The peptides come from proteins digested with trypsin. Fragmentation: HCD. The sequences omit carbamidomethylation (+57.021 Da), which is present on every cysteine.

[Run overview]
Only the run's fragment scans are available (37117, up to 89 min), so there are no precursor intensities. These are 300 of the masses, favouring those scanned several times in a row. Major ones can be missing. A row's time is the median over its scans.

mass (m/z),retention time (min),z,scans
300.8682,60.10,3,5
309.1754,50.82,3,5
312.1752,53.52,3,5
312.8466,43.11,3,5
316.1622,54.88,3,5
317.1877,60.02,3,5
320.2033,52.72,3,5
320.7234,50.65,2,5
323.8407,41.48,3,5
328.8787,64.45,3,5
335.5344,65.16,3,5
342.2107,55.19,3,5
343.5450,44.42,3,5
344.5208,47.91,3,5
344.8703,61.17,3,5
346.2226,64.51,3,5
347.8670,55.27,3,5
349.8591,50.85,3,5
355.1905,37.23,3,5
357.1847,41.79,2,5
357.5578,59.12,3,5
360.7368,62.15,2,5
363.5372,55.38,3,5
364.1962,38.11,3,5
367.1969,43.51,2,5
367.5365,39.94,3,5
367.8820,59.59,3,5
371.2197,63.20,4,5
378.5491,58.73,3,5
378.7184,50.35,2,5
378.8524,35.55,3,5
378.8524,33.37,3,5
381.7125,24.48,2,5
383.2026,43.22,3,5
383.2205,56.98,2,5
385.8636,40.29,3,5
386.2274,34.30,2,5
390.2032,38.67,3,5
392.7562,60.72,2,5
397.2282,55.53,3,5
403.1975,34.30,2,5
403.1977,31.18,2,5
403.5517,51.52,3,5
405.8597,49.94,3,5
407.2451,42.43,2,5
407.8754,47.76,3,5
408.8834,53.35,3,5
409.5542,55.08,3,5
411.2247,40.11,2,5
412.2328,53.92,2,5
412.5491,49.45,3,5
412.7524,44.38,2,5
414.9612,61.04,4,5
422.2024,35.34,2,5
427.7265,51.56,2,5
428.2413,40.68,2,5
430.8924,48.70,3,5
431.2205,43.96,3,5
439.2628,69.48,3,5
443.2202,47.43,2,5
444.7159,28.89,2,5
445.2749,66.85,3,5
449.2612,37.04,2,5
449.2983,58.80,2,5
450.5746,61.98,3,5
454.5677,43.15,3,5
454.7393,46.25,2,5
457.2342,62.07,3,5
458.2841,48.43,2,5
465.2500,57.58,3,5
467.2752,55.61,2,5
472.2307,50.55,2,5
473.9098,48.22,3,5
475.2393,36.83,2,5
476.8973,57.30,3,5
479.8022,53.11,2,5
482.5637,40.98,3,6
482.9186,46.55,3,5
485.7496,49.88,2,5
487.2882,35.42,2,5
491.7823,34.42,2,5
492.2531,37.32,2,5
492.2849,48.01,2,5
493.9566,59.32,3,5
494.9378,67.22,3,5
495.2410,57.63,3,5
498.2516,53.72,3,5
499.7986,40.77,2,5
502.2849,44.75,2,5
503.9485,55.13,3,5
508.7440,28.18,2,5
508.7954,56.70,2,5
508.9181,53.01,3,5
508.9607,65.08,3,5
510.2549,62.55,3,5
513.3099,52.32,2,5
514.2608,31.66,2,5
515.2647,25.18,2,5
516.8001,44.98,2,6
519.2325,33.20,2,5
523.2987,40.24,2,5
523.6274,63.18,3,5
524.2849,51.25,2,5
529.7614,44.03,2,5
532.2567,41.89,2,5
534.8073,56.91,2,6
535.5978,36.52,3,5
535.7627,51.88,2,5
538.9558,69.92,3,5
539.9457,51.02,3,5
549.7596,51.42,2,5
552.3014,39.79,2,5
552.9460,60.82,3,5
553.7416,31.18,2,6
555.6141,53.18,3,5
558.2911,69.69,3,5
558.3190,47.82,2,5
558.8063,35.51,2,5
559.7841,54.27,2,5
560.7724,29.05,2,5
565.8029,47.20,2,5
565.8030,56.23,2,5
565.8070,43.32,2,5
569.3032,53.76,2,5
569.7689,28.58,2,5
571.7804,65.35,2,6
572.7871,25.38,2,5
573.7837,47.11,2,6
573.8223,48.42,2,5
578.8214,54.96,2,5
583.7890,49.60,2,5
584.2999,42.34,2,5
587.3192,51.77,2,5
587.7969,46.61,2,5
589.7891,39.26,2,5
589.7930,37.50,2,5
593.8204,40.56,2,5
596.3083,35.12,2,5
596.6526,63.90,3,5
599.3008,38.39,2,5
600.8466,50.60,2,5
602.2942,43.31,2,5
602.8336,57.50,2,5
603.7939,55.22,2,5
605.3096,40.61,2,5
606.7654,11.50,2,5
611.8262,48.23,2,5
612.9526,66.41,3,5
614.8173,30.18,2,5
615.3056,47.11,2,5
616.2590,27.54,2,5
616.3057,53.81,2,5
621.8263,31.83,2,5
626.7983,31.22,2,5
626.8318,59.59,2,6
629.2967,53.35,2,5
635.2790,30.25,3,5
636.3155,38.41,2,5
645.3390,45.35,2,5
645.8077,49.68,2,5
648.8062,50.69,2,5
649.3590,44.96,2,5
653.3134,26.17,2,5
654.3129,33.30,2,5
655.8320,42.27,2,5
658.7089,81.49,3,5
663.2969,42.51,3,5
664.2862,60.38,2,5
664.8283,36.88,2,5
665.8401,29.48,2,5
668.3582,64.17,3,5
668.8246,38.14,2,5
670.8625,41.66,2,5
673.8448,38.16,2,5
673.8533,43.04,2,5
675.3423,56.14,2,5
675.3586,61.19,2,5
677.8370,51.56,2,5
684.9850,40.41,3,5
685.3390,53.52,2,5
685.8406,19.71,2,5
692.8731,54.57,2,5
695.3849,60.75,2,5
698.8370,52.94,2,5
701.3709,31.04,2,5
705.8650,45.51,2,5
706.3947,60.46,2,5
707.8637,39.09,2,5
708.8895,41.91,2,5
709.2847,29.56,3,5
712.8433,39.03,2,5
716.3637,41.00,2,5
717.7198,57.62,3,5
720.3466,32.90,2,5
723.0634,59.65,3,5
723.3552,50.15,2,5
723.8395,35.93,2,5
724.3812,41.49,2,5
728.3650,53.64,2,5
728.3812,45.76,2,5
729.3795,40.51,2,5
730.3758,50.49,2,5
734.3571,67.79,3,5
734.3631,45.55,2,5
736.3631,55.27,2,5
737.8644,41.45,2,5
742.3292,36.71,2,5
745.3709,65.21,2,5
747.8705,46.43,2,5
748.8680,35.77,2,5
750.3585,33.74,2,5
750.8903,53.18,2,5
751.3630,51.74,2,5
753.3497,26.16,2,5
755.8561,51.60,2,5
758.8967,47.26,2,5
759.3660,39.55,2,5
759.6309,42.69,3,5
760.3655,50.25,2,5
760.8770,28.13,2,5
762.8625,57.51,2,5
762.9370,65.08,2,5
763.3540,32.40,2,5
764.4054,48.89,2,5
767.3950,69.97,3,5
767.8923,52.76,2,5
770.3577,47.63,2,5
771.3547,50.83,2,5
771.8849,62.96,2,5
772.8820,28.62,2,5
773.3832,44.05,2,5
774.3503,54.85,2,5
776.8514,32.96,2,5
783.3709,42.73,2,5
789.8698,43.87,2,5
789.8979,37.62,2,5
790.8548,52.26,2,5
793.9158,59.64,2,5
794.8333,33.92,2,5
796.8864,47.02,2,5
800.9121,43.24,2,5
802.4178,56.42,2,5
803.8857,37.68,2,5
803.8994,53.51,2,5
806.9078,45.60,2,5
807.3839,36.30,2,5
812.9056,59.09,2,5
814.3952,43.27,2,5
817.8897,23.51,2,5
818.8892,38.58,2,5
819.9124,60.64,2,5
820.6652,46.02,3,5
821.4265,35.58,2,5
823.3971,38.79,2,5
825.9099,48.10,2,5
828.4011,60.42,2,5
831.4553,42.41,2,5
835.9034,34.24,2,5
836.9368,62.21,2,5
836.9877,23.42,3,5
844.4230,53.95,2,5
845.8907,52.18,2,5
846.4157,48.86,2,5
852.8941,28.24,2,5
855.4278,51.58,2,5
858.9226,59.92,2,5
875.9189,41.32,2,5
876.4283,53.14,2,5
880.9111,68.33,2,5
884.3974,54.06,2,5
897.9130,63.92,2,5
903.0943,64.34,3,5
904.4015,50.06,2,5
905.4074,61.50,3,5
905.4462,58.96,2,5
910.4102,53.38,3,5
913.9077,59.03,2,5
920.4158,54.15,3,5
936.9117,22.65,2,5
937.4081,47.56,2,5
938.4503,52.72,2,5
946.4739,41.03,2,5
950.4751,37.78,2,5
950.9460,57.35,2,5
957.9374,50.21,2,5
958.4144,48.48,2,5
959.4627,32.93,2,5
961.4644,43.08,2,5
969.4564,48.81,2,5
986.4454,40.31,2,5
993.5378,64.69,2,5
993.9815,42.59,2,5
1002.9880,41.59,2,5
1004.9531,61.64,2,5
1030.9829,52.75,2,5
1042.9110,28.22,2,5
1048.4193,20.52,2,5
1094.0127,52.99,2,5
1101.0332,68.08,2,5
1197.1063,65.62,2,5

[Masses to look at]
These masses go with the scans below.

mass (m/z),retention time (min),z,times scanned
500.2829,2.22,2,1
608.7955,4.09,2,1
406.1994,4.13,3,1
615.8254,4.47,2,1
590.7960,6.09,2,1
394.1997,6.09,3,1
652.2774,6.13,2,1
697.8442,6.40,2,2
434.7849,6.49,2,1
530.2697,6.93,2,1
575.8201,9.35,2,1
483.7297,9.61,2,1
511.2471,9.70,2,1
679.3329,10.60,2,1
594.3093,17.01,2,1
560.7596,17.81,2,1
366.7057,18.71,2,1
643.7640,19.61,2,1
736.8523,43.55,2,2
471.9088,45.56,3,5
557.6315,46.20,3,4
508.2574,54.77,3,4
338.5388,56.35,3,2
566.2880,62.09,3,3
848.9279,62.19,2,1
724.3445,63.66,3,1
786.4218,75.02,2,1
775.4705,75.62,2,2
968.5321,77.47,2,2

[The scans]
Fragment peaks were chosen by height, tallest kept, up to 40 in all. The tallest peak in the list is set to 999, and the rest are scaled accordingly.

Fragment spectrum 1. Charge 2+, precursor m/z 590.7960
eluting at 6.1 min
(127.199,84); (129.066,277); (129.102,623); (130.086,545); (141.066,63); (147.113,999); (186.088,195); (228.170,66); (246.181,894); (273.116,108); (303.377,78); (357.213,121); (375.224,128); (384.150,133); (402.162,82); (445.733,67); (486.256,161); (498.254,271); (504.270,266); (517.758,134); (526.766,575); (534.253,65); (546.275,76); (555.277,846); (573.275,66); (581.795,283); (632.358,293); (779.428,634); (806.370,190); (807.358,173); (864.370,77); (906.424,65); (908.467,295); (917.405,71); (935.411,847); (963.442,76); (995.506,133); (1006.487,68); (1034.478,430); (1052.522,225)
Potential peptides:
#1 AGGSEFKEEVK 99%
Fragment annotation: y1 = 147.113, y2 = 246.181, y3 = 375.224, y4 = 504.270, y5 = 632.358, y6 = 779.428, y7 = 908.467, y8 = 995.506, y8++ = 498.254, y9 = 1052.522, y9++ = 526.766, y10++ = 555.277, b2 = 129.066, b3 = 186.088, b4 = 273.116, b5 = 402.162, b8 = 806.370, b9 = 935.411, b10 = 1034.478, y1-H2O = 129.102, y1-NH3 = 130.086, y2-H2O = 228.170, y3-H2O = 357.213, y4-H2O = 486.256, y7-H2O++ = 445.733, y9-H2O++ = 517.758, y10-H2O++ = 546.275, b5-H2O = 384.150, b9-H2O = 917.405, a10 = 1006.487, p-H2O++ = 581.795, int. EFKE = 534.253

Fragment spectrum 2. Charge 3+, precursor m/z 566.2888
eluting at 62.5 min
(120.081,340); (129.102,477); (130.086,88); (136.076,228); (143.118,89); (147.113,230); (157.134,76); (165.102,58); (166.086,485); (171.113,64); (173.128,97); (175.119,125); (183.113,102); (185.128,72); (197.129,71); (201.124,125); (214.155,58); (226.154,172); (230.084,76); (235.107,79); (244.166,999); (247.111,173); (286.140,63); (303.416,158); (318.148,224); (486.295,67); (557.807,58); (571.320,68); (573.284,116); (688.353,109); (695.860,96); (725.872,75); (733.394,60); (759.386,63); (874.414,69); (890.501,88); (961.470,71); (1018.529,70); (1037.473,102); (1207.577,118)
Potential peptides:
#1 VM[Oxidation]AVYN[Deamidated]SVKDITDPK 80%
Fragment annotation: y1 = 147.113, y2 = 244.166, y6 = 688.353, y13++ = 725.872, b2 = 247.111, b3 = 318.148, y1-H2O = 129.102, y1-NH3 = 130.086, y2-H2O = 226.154, b2-CH4SO = 183.113, imm(Y) = 136.076

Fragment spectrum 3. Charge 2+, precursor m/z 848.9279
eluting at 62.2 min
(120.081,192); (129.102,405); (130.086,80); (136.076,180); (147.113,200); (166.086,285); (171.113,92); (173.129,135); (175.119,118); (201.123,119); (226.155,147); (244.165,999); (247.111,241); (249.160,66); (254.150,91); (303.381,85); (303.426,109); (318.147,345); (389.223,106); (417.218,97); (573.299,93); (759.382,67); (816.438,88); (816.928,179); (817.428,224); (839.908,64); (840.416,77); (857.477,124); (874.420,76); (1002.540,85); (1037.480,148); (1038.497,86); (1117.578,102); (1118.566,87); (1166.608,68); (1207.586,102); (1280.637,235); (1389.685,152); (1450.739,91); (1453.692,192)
Potential peptides:
#1 VM[Oxidation]AVYN[Deamidated]SVKDITDPK 98%
Fragment annotation: y1 = 147.113, y2 = 244.165, y7 = 816.438, y9 = 1002.540, y10 = 1117.578, y11 = 1280.637, y13 = 1450.739, b2 = 247.111, b3 = 318.147, b4 = 417.218, b13 = 1453.692, y1-H2O = 129.102, y1-NH3 = 130.086, y2-H2O = 226.155, b3-CH4SO = 254.150, b13-CH4SO = 1389.685, a4 = 389.223, p-CH4SO++ = 816.928, p-NH3++ = 840.416, int. AV = 171.113, imm(Y) = 136.076, p-CH4SO++ M+1 = 817.428

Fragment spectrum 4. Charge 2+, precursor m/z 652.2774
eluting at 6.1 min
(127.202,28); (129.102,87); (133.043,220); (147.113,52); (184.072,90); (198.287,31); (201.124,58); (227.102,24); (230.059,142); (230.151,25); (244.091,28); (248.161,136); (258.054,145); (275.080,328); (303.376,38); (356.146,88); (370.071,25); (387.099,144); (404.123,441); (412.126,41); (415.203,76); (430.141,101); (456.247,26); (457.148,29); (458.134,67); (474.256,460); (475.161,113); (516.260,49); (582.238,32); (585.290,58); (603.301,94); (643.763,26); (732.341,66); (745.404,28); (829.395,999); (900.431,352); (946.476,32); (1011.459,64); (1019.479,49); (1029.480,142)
Potential peptides:
#1 CNEAPEEPETK 99%
Fragment annotation: y1 = 147.113, y2 = 248.161, y4 = 474.256, y5 = 603.301, y6 = 732.341, y7 = 829.395, y7++ = 415.203, y8 = 900.431, y9 = 1029.480, b2 = 275.080, b3 = 404.123, b4 = 475.161, y1-H2O = 129.102, y2-H2O = 230.151, y4-H2O = 456.247, y5-H2O = 585.290, y9-H2O = 1011.459, b2-NH3 = 258.054, b3-NH3 = 387.099, b4-H2O = 457.148, b4-NH3 = 458.134, a1 = 133.043, p-NH3++ = 643.763, int. PE = 227.102, int. NE = 244.091, int. PEE = 356.146, int. PEEPE = 582.238

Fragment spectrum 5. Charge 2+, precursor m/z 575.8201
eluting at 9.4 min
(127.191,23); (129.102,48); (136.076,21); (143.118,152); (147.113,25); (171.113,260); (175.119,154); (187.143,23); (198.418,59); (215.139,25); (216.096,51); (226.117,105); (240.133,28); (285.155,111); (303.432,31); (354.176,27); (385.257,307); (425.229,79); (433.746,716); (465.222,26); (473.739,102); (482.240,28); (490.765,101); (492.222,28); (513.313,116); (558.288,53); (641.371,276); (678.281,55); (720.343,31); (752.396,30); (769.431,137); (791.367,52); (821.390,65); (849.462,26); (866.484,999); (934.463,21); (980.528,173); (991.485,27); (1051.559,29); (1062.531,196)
Potential peptides:
#1 VANPQQQPLR 99%
Fragment annotation: y1 = 175.119, y3 = 385.257, y4 = 513.313, y5 = 641.371, y6 = 769.431, y7 = 866.484, y7++ = 433.746, y8 = 980.528, y8++ = 490.765, y9 = 1051.559, b2 = 171.113, b3 = 285.155, y6-NH3 = 752.396, y7-NH3 = 849.462, y7-NH3++ = 425.229, a2 = 143.118, int. PQ = 226.117, int. PQQ = 354.176

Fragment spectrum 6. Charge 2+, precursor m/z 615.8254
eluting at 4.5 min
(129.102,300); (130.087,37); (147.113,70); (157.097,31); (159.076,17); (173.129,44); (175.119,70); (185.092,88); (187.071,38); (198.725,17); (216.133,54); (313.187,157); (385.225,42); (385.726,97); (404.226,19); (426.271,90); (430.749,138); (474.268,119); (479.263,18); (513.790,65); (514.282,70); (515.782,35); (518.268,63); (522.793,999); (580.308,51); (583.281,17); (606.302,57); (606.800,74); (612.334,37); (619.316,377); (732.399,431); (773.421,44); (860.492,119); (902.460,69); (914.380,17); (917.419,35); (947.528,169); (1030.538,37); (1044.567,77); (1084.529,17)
Potential peptides:
#1 ADPSKITNTQR 99%
Fragment annotation: y1 = 175.119, y3 = 404.226, y4 = 518.268, y5 = 619.316, y6 = 732.399, y7 = 860.492, y7++ = 430.749, y8 = 947.528, y8++ = 474.268, y9 = 1044.567, y9++ = 522.793, y10++ = 580.308, b2 = 187.071, b6 = 612.334, y9-H2O++ = 513.790, y9-NH3++ = 514.282, a2 = 159.076, int. PS-CO = 157.097, int. PS = 185.092, int. SK = 216.133, int. PSK = 313.187, int. PSKI = 426.271

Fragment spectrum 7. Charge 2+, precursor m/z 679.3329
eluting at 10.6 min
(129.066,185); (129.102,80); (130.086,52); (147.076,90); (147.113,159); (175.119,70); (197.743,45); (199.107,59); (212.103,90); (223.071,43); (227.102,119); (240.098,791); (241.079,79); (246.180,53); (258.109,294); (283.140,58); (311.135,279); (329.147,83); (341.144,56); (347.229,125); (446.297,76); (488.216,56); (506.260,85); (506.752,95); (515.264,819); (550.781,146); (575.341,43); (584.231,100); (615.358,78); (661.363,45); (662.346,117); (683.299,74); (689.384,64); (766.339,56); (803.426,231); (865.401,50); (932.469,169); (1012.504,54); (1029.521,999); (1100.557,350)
Potential peptides:
#1 EQAPENNEVTVK 99%
Fragment annotation: y1 = 147.113, y2 = 246.180, y3 = 347.229, y4 = 446.297, y5 = 575.341, y6 = 689.384, y7 = 803.426, y8 = 932.469, y9 = 1029.521, y9++ = 515.264, y10 = 1100.557, y10++ = 550.781, b2 = 258.109, b3 = 329.147, y1-H2O = 129.102, y1-NH3 = 130.086, y9-NH3 = 1012.504, y9-H2O++ = 506.260, y9-NH3++ = 506.752, b2-H2O = 240.098, b2-NH3 = 241.079, b3-H2O = 311.135, int. PE-CO = 199.107, int. PE = 227.102, int. PEN = 341.144, int. PENNE = 584.231, int. PENNEV = 683.299

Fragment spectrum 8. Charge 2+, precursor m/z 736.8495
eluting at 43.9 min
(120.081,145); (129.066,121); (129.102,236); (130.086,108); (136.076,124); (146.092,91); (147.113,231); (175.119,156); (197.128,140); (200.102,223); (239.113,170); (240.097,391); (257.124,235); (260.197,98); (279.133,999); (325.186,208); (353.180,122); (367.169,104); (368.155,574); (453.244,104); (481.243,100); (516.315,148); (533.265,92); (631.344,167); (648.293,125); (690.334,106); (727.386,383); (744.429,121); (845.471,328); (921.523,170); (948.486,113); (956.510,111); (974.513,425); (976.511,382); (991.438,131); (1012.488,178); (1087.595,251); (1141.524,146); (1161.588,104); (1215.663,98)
Potential peptides:
#1 LAM[Oxidation]ESQQM[Oxidation]FSIR 90%
Fragment annotation: y1 = 175.119, y8 = 1012.488, y9 = 1141.524, y8-CH4SO = 948.486, imm(F) = 120.081
Likely co-fragmented peptide: QQQIETLDQQLK, 2+, precursor 736.39. Ions: y1 = 147.113, b2 = 257.124, y2 = 260.197, y4 = 516.315, y5 = 631.344, y6 = 744.429, y7 = 845.471, y8 = 974.513, y9 = 1087.595, y10 = 1215.663

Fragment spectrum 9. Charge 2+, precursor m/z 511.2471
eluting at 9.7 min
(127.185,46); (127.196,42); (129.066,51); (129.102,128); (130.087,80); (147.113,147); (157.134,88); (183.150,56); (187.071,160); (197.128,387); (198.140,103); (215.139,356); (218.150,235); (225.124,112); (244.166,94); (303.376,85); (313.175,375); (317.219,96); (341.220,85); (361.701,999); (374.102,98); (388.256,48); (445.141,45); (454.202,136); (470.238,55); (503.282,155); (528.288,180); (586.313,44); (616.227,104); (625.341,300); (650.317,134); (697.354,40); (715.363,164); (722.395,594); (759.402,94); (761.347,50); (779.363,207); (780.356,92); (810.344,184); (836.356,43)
Potential peptides:
#1 EIEM[Oxidation]DAVAK 99%
Fragment annotation: y1 = 147.113, y2 = 218.150, y3 = 317.219, y4 = 388.256, y5 = 503.282, y6 = 650.317, y7 = 779.363, y1-H2O = 129.102, y1-NH3 = 130.087, y7-CH4SO = 715.363, y7-H2O = 761.347, b2-H2O = 225.124, b5-H2O = 616.227, a2 = 215.139

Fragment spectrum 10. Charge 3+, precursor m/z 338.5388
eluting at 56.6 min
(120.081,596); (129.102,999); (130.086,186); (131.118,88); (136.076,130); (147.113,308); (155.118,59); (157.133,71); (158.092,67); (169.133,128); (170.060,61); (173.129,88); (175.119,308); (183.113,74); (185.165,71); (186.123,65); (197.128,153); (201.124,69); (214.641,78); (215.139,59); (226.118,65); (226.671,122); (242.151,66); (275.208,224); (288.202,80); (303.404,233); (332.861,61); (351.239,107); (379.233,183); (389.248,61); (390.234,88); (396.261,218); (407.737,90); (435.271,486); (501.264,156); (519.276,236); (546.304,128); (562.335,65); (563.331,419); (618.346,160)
Potential peptides:
#1 KAPVVEDKK 99%
Fragment annotation: y1 = 147.113, y2 = 275.208, y3 = 390.234, y4 = 519.276, y5 = 618.346, y7++ = 407.737, b4 = 396.261, y1-H2O = 129.102, y1-NH3 = 130.086, y4-H2O = 501.264, b2-NH3 = 183.113, b4-NH3 = 379.233, p-NH3+++ = 332.861

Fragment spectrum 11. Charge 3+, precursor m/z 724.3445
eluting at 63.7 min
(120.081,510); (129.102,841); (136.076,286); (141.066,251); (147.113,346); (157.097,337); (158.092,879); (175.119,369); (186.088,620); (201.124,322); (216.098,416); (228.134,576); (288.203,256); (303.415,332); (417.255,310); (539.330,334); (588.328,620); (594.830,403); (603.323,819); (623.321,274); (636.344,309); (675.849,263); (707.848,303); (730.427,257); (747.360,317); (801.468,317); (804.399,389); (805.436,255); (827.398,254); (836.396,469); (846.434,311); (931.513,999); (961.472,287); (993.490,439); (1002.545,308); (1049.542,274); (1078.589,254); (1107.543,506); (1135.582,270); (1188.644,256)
Potential peptides:
#1 NATNVEQAFM[Oxidation]TM[Oxidation]AAEIKNR 90%
Fragment annotation: y1 = 175.119, y3 = 417.255, y6 = 730.427, y7 = 801.468, y9 = 1049.542, y12++ = 707.848, y14++ = 836.396, y17++ = 993.490, b2 = 186.088, y12-CH4SO++ = 675.849, y14-CH4SO++ = 804.399, y14-H2O++ = 827.398, y17-CH4SO++ = 961.472, a2 = 158.092, imm(F) = 120.081

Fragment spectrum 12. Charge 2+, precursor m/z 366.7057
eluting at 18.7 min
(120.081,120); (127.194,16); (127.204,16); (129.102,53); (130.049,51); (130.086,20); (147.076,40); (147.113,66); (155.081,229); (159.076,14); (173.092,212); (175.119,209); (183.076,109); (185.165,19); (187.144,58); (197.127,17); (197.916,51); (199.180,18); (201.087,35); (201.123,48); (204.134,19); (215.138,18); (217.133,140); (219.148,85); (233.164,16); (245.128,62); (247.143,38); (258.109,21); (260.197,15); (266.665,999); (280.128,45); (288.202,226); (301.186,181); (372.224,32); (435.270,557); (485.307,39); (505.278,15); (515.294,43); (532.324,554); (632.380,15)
Potential peptides: no peptide assigned

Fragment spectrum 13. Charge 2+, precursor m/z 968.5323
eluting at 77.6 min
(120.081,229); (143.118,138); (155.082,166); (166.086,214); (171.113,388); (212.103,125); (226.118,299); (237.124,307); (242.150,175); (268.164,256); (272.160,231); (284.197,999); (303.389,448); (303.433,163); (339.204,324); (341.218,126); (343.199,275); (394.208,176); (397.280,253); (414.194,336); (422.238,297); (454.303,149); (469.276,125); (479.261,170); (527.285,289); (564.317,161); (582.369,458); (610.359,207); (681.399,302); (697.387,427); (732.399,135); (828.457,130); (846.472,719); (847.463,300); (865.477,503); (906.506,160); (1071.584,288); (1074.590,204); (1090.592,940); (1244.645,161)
Potential peptides:
#1 AVILGQDPAPQPGLATGLAF 99%
Fragment annotation: y1 = 166.086, y2 = 237.124, y9 = 846.472, y11 = 1071.584, b2 = 171.113, b3 = 284.197, b4 = 397.280, b5 = 454.303, b7 = 697.387, b9 = 865.477, b11 = 1090.592, y9-H2O = 828.457, b9-H2O = 847.463, a2 = 143.118, int. PG = 155.082, int. PQ = 226.118, int. GLA = 242.150, int. PGL = 268.164, int. TGL = 272.160, int. PGLA = 339.204, int. GLAT = 343.199, int. PAPQ = 394.208, int. PQPGLA = 564.317, imm(F) = 120.081

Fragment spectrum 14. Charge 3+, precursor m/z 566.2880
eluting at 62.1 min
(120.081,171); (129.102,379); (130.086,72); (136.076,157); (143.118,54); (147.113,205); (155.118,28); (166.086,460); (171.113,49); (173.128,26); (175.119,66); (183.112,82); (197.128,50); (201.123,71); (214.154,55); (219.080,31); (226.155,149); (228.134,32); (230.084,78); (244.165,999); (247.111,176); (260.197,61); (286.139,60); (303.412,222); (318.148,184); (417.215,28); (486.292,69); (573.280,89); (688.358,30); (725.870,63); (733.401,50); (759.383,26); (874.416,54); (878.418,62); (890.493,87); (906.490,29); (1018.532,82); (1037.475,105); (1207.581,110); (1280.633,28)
The same neutral mass as scan 3, at another charge and at about the same time. Shared peaks include that scan's b2, b3, b4, y1, y2 and y11.
Potential peptides:
#1 VM[Oxidation]AVYN[Deamidated]SVKDITDPK 85%
Fragment annotation: y1 = 147.113, y2 = 244.165, y11 = 1280.633, y13++ = 725.870, b2 = 247.111, b3 = 318.148, b4 = 417.215, y1-H2O = 129.102, y1-NH3 = 130.086, y2-H2O = 226.155, b2-CH4SO = 183.112, int. AV-CO = 143.118, int. AV = 171.113, int. M[Oxidation]A = 219.080, imm(Y) = 136.076

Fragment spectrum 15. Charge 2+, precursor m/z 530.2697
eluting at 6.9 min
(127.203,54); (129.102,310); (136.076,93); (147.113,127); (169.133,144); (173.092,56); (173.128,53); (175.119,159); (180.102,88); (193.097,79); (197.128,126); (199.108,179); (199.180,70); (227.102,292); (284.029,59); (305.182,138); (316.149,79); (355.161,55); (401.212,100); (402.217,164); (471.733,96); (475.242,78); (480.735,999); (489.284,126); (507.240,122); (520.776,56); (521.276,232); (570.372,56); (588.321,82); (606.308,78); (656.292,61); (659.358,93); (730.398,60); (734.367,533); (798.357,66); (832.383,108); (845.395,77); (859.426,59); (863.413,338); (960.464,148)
Potential peptides:
#1 EAEAAIYHR 90%
Fragment annotation: y1 = 175.119, y3 = 475.242, y4 = 588.321, y5 = 659.358, y6 = 730.398, y7 = 859.426, a2 = 173.092, imm(Y) = 136.076

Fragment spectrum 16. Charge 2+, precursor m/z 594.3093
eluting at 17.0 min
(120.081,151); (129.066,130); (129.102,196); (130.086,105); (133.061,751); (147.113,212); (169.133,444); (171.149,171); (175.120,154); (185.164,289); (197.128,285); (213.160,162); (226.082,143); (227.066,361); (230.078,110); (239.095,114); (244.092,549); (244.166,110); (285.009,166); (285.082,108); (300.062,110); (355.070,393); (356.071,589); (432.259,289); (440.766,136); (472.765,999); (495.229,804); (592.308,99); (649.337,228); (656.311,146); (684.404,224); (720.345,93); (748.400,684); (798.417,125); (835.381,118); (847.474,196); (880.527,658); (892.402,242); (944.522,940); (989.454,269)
Potential peptides:
#1 DQPVVM[Oxidation]QNLK 99%
Fragment annotation: y1 = 147.113, y5 = 649.337, y6 = 748.400, y7 = 847.474, y8 = 944.522, y8++ = 472.765, b2 = 244.092, y1-H2O = 129.102, y1-NH3 = 130.086, y6-CH4SO = 684.404, y8-CH4SO = 880.527, y8-CH4SO++ = 440.766, b2-H2O = 226.082, b2-NH3 = 227.066

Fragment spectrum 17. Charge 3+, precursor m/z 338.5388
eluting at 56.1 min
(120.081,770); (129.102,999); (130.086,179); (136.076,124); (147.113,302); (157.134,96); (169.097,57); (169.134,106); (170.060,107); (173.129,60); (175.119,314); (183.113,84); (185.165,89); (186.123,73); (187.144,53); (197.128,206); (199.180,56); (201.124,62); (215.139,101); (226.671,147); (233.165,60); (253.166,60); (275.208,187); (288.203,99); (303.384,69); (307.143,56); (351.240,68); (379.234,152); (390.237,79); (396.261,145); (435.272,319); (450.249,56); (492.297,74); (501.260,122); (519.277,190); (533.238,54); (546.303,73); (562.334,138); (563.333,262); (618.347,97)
The same precursor as scan 10 and at about the same time. Shared peaks include scan 10's b4, y1, y2, y3, y4 and y5.
Potential peptides:
#1 KAPVVEDKK 99%
Fragment annotation: y1 = 147.113, y2 = 275.208, y3 = 390.237, y4 = 519.277, y5 = 618.347, b4 = 396.261, y1-H2O = 129.102, y1-NH3 = 130.086, b2-NH3 = 183.113, b4-NH3 = 379.234

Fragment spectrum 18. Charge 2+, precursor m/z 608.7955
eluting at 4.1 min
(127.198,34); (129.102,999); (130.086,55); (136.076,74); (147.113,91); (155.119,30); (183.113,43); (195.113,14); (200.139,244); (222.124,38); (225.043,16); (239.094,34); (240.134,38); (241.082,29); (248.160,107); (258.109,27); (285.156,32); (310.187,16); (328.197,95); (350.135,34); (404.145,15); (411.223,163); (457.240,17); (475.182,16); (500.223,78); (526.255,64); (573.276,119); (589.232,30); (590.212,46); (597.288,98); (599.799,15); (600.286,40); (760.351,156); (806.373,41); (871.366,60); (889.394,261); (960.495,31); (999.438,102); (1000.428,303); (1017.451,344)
Potential peptides:
#1 AKQEYADYTK 99%
Fragment annotation: y1 = 147.113, y2 = 248.160, y3 = 411.223, y4 = 526.255, y5 = 597.288, y6 = 760.351, y7 = 889.394, y8 = 1017.451, y9++ = 573.276, b2 = 200.139, b3 = 328.197, b4 = 457.240, b7 = 806.373, y1-H2O = 129.102, y1-NH3 = 130.086, y8-H2O = 999.438, y8-NH3 = 1000.428, y8-H2O++ = 500.223, b2-NH3 = 183.113, b3-H2O = 310.187, p-NH3++ = 600.286, int. QE = 258.109, int. YAD = 350.135, imm(Y) = 136.076

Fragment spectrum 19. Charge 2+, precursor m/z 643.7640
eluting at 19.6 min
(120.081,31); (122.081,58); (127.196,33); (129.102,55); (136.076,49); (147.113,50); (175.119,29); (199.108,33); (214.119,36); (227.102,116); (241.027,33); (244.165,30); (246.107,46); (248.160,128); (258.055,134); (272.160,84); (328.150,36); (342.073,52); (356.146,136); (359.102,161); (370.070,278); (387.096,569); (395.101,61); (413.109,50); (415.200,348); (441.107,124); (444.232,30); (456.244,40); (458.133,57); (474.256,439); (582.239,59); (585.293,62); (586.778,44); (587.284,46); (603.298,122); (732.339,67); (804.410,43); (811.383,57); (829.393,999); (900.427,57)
Compared with scan 4, the neutral mass is about 17.03 Da lighter. Recurring here: scan 4's y1, y2, y4, y5, y6, y7, y7++ and y8. Moved by the same mass: scan 4's b2 to 258.055, b3 to 387.096, b4 to 458.133.
Potential peptides:
#1 CN[Ammonia-loss]EAPEEPETK 75%
Fragment annotation: y1 = 147.113, y2 = 248.160, y4 = 474.256, y5 = 603.298, y6 = 732.339, y7 = 829.393, y7++ = 415.200, y8 = 900.427, b2 = 258.055, b3 = 387.096, b4 = 458.133, y1-H2O = 129.102, y4-H2O = 456.244, y5-H2O = 585.293, y7-H2O = 811.383, b2-NH3 = 241.027, b3-NH3 = 370.070, b4-NH3 = 441.107, a3 = 359.102, int. PE-CO = 199.108, int. PE = 227.102, int. PET = 328.150, int. PEE = 356.146, int. PEEPE = 582.239

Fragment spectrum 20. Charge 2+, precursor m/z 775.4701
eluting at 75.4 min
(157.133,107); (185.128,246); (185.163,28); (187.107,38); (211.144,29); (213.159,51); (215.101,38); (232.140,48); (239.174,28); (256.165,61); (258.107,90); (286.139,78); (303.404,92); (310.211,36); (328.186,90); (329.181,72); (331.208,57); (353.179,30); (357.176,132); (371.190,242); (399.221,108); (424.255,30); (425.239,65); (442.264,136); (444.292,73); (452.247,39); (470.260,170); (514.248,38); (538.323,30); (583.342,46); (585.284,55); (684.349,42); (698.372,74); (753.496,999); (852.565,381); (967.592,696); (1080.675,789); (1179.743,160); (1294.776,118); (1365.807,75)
Potential peptides:
#1 LAADVLDVPIVIVGR 99%
Fragment annotation: y2 = 232.140, y3 = 331.208, y4 = 444.292, y7 = 753.496, y8 = 852.565, y9 = 967.592, y10 = 1080.675, y11 = 1179.743, y12 = 1294.776, y13 = 1365.807, b2 = 185.128, b3 = 256.165, b4 = 371.190, b5 = 470.260, b6 = 583.342, b7 = 698.372, b4-H2O = 353.179, b5-H2O = 452.247, a2 = 157.133, a5 = 442.264, int. VL-CO = 185.163, int. DV-CO = 187.107, int. PI = 211.144, int. VL = 213.159, int. DV = 215.101, int. AAD = 258.107, int. ADV = 286.139, int. VPI = 310.211, int. DVL = 328.186, int. AADV = 357.176, int. ADVL = 399.221, int. LDVP = 425.239

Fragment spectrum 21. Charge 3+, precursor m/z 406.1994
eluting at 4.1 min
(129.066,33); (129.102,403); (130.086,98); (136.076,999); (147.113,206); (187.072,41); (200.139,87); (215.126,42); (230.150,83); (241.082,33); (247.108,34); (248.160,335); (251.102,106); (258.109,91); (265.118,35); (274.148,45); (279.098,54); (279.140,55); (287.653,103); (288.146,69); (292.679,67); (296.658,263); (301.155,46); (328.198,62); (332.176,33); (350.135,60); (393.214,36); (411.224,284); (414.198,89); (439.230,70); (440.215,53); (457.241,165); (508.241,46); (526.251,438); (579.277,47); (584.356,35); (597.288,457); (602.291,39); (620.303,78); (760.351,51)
The same neutral mass as scan 18, in a different charge state and at about the same time. Shared peaks include that scan's b3, b4, y1, y2, y3, y4, y5 and y6.
Potential peptides:
#1 AKQEYADYTK 99%
Fragment annotation: y1 = 147.113, y2 = 248.160, y3 = 411.224, y4 = 526.251, y5 = 597.288, y6 = 760.351, b2 = 200.139, b3 = 328.198, b4 = 457.241, b5 = 620.303, y1-H2O = 129.102, y1-NH3 = 130.086, y2-H2O = 230.150, y3-H2O = 393.214, y4-H2O = 508.241, y5-H2O = 579.277, b4-H2O = 439.230, b4-NH3 = 440.215, b5-H2O = 602.291, int. AD = 187.072, int. YT-H2O = 247.108, int. DY-CO = 251.102, int. QE = 258.109, int. YT = 265.118, int. DY = 279.098, int. YAD = 350.135, imm(Y) = 136.076

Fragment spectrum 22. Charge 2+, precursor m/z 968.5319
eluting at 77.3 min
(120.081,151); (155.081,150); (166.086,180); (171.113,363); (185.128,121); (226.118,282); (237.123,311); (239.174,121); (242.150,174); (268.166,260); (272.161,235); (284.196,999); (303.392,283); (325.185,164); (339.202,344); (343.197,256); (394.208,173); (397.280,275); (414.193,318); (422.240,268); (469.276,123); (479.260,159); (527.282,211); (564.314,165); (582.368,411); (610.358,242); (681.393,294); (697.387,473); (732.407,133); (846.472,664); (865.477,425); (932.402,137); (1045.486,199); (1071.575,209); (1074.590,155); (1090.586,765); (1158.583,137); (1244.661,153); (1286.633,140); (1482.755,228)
The same precursor as scan 13 and at about the same time. Shared peaks include that scan's b4, b7, b9, b11, y1, y2, y9 and y11.
Potential peptides:
#1 AVILGQDPAPQPGLATGLAF 99%
Fragment annotation: y1 = 166.086, y2 = 237.123, y9 = 846.472, y11 = 1071.575, y15 = 1482.755, b2 = 171.113, b3 = 284.196, b4 = 397.280, b7 = 697.387, b9 = 865.477, b11 = 1090.586, b13 = 1244.661, int. PG = 155.081, int. LA = 185.128, int. PQ = 226.118, int. GLA = 242.150, int. PGL = 268.166, int. TGL = 272.161, int. PGLA = 339.202, int. GLAT = 343.197, int. PAPQ = 394.208, int. PQPGLA = 564.314, imm(F) = 120.081

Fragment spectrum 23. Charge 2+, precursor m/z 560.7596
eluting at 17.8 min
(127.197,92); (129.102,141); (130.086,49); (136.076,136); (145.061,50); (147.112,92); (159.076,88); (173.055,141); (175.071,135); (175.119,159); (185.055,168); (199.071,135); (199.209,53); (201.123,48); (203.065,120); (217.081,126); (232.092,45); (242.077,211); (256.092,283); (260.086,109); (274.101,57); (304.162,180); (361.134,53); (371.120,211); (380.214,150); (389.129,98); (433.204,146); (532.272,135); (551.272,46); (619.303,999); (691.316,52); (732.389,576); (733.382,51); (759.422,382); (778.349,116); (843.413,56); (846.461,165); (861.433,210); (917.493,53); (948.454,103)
Potential peptides:
#1 DGSELSVEER 99%
Fragment annotation: y1 = 175.119, y2 = 304.162, y3 = 433.204, y4 = 532.272, y5 = 619.303, y6 = 732.389, y7 = 861.433, y8 = 948.454, b2 = 173.055, b3 = 260.086, b4 = 389.129, y7-H2O = 843.413, b3-H2O = 242.077, b4-H2O = 371.120, a2 = 145.061, a3 = 232.092, a4 = 361.134, int. SE-H2O = 199.071, int. LS = 201.123, int. SE = 217.081, int. GSE-H2O = 256.092, int. GSE = 274.101

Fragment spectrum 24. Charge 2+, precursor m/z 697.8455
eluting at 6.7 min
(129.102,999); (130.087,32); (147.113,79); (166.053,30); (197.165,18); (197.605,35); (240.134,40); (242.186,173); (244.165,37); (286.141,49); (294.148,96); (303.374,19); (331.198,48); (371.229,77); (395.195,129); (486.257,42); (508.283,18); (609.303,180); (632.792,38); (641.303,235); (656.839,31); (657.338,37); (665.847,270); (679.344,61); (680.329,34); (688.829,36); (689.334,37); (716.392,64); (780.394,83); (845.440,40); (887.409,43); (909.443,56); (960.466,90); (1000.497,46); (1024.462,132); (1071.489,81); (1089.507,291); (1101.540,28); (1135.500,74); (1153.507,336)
Potential peptides:
#1 IKEDETGNITM[Oxidation]K 99%
Fragment annotation: y1 = 147.113, y2 = 294.148, y3 = 395.195, y4 = 508.283, y6 = 679.344, y7 = 780.394, y8 = 909.443, y9 = 1024.462, y10 = 1153.507, y11++ = 641.303, b2 = 242.186, b3 = 371.229, b4 = 486.257, b8 = 887.409, b9 = 1000.497, b10 = 1101.540, y1-H2O = 129.102, y1-NH3 = 130.087, y3-CH4SO = 331.198, y7-CH4SO = 716.392, y8-CH4SO = 845.440, y9-CH4SO = 960.466, y10-CH4SO = 1089.507, y10-H2O = 1135.500, y11-CH4SO++ = 609.303, y11-NH3++ = 632.792, p-CH4SO++ = 665.847, p-NH3++ = 689.334

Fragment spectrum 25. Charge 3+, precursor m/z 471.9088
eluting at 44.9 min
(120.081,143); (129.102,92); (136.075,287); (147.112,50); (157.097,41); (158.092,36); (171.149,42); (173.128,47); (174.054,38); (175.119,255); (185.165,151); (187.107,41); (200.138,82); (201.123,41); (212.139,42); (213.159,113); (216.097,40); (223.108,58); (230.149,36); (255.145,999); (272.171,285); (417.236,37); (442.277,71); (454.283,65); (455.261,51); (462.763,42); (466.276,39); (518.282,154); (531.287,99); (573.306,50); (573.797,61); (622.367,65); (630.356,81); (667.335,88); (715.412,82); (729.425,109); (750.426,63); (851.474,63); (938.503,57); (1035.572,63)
Potential peptides:
#1 YSQPSTGAGVYRK 99%
Fragment annotation: y1 = 147.112, y3 = 466.276, y5 = 622.367, y7 = 750.426, y8 = 851.474, y9 = 938.503, y10++ = 518.282, y1-H2O = 129.102, y8-H2O++ = 417.236, y11-H2O++ = 573.306, y11-NH3++ = 573.797, a2 = 223.108, imm(Y) = 136.075

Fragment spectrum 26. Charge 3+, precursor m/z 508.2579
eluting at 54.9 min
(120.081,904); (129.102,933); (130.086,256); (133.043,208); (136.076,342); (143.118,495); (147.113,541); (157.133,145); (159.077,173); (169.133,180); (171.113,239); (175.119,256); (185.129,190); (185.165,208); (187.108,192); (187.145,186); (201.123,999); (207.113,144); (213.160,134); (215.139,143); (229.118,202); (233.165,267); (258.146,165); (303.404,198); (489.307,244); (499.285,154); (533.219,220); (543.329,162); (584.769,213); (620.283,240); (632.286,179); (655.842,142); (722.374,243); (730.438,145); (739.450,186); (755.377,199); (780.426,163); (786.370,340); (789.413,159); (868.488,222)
Potential peptides:
#1 KSDSDVCQLGTIAK selected as M+1 85%
Fragment annotation: y1 = 147.113, y5 = 489.307, y7 = 730.438, b5 = 533.219, b6 = 632.286, y1-H2O = 129.102, y1-NH3 = 130.086, y2-NH3 = 201.123, imm(C(cam)) = 133.043

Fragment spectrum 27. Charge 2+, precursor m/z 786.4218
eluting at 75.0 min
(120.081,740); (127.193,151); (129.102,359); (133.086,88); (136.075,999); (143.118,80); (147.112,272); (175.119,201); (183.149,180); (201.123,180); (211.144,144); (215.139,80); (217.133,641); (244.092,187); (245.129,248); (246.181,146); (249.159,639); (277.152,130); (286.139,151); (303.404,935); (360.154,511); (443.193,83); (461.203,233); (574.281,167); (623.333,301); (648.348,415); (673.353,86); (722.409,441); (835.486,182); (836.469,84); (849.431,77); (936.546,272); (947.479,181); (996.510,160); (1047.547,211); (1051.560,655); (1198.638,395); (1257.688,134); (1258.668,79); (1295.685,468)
Potential peptides:
#1 YLPFDTIVTFEVK 99%
Fragment annotation: y1 = 147.112, y2 = 246.181, y5 = 623.333, y6 = 722.409, y7 = 835.486, y8 = 936.546, y9 = 1051.560, y10 = 1198.638, y11 = 1295.685, y11++ = 648.348, b2 = 277.152, y1-H2O = 129.102, a2 = 249.159, int. LP-CO = 183.149, int. VT = 201.123, int. LP = 211.144, int. TI = 215.139, int. PF-CO = 217.133, int. PF = 245.129, int. PFD = 360.154, int. PFDT = 461.203, int. PFDTIV = 673.353, imm(F) = 120.081, imm(Y) = 136.075

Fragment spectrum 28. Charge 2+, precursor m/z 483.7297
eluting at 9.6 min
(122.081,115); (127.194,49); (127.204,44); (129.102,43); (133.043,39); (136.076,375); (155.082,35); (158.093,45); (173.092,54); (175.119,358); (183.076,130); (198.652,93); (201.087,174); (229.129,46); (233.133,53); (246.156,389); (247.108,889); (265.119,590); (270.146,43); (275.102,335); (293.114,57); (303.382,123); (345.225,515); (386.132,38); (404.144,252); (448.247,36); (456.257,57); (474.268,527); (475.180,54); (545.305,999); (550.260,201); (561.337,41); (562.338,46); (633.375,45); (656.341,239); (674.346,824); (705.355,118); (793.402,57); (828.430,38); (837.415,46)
Potential peptides:
#1 EYEAEVAR 99%
Fragment annotation: y1 = 175.119, y2 = 246.156, y3 = 345.225, y4 = 474.268, y5 = 545.305, y6 = 674.346, y7 = 837.415, b2 = 293.114, y1-NH3 = 158.093, y2-NH3 = 229.129, y4-H2O = 456.257, y6-H2O = 656.341, b2-H2O = 275.102, b3-H2O = 404.144, b4-H2O = 475.180, a2 = 265.119, int. EA-CO = 173.092, int. EA-H2O = 183.076, int. EA = 201.087, imm(Y) = 136.076

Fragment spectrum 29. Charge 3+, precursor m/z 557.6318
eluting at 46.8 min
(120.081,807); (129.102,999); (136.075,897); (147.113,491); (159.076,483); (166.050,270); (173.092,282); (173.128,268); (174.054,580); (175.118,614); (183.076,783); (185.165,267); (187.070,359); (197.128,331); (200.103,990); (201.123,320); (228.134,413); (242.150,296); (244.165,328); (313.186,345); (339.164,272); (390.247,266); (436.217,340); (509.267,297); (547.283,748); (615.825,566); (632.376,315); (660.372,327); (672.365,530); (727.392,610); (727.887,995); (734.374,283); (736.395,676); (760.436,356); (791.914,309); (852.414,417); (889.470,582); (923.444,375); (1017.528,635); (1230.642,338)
Potential peptides:
#1 AQQINVQEQEISRK 99%
Fragment annotation: y1 = 147.113, y3 = 390.247, y5 = 632.376, y6 = 760.436, y7 = 889.470, y8 = 1017.528, y8++ = 509.267, y10 = 1230.642, y10++ = 615.825, y11++ = 672.365, y12++ = 736.395, b2 = 200.103, y1-H2O = 129.102, y12-H2O++ = 727.392, y12-NH3++ = 727.887, y13-NH3++ = 791.914, b2-NH3 = 183.076, int. IS-CO = 173.128, int. IS = 201.123, int. IN = 228.134, int. QI = 242.150

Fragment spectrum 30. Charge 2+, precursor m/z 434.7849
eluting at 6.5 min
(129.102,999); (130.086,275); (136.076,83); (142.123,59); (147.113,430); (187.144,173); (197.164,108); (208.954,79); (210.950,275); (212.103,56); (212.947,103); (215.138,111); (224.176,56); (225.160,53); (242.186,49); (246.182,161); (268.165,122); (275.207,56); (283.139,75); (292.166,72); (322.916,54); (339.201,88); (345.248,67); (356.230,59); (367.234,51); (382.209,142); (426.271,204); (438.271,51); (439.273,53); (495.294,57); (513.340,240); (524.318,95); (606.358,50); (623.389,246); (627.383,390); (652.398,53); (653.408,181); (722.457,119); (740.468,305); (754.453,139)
Potential peptides:
#1 KLNPAVVK 99%
Fragment annotation: y1 = 147.113, y2 = 246.182, y3 = 345.248, y5 = 513.340, y6 = 627.383, y7 = 740.468, b2 = 242.186, b3 = 356.230, b5 = 524.318, b6 = 623.389, b7 = 722.457, y1-H2O = 129.102, y1-NH3 = 130.086, b2-H2O = 224.176, b2-NH3 = 225.160, b3-NH3 = 339.201, b6-NH3 = 606.358, p-NH3++ = 426.271, int. NP = 212.103, int. PAV = 268.165, int. NPA = 283.139, int. PAVV = 367.234, int. NPAV = 382.209

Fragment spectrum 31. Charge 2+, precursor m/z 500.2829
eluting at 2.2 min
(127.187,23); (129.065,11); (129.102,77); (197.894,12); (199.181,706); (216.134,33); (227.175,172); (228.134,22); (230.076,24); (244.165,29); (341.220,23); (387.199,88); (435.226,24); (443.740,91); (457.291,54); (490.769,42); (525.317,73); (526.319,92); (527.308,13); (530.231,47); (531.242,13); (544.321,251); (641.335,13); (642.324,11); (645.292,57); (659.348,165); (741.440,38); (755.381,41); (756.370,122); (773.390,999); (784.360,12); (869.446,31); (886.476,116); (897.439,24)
Potential peptides:
#1 IINDSGRPK 99%
Fragment annotation: y2 = 244.165, y4 = 457.291, y5 = 544.321, y6 = 659.348, y7 = 773.390, y7++ = 387.199, y8 = 886.476, y8++ = 443.740, b2 = 227.175, b3 = 341.220, y1-H2O = 129.102, y6-H2O = 641.335, y6-NH3 = 642.324, y7-H2O = 755.381, y7-NH3 = 756.370, y8-NH3 = 869.446, y8-NH3++ = 435.226, a2 = 199.181, int. IN = 228.134, int. ND = 230.076

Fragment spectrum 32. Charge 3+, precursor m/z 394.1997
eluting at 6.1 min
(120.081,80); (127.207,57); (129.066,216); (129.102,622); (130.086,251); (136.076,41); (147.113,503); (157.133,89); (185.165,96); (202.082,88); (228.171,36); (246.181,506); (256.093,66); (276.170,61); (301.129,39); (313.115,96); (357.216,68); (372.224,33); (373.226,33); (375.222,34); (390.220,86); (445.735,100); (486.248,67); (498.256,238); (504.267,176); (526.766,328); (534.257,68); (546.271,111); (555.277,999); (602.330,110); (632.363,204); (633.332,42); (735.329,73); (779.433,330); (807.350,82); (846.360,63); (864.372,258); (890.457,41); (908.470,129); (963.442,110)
The same neutral mass as scan 1, in a different charge state and at about the same time. Shared peaks include that scan's y3, y4, y5, y6, y7, y8++, y9++ and y10++.
Potential peptides:
#1 AGGSEFKEEVK 99%
Fragment annotation: y1 = 147.113, y2 = 246.181, y3 = 375.222, y4 = 504.267, y5 = 632.363, y6 = 779.433, y6++ = 390.220, y7 = 908.470, y8++ = 498.256, y9++ = 526.766, y10++ = 555.277, b2 = 129.066, y1-H2O = 129.102, y1-NH3 = 130.086, y2-H2O = 228.171, y3-H2O = 357.216, y7-H2O = 890.457, y7-H2O++ = 445.735, y10-H2O++ = 546.271, int. GGS = 202.082, int. FK = 276.170, int. EFKE = 534.257, imm(F) = 120.081

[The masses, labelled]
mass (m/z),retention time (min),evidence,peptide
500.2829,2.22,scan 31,IINDSGRPK
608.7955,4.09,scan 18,AKQEYADYTK
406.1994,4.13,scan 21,AKQEYADYTK
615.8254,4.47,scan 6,ADPSKITNTQR
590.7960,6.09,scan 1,AGGSEFKEEVK
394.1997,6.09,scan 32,AGGSEFKEEVK
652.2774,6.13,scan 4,CNEAPEEPETK
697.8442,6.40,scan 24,IKEDETGNITM[Oxidation]K
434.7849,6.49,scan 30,KLNPAVVK
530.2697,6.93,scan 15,EAEAAIYHR
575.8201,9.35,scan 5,VANPQQQPLR
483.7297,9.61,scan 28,EYEAEVAR
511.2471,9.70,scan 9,EIEM[Oxidation]DAVAK
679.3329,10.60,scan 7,EQAPENNEVTVK
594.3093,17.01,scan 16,DQPVVM[Oxidation]QNLK
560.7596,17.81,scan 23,DGSELSVEER
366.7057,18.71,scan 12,not assigned
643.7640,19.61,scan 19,CN[Ammonia-loss]EAPEEPETK (uncertain)
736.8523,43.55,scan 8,LAM[Oxidation]ESQQM[Oxidation]FSIR
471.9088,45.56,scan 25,YSQPSTGAGVYRK
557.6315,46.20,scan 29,AQQINVQEQEISRK
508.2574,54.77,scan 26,KSDSDVCQLGTIAK selected as M+1
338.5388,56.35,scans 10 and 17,KAPVVEDKK
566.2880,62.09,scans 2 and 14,VM[Oxidation]AVYN[Deamidated]SVKDITDPK
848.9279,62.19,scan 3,VM[Oxidation]AVYN[Deamidated]SVKDITDPK
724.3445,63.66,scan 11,NATNVEQAFM[Oxidation]TM[Oxidation]AAEIKNR
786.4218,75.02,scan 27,YLPFDTIVTFEVK
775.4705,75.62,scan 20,LAADVLDVPIVIVGR
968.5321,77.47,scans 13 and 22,AVILGQDPAPQPGLATGLAF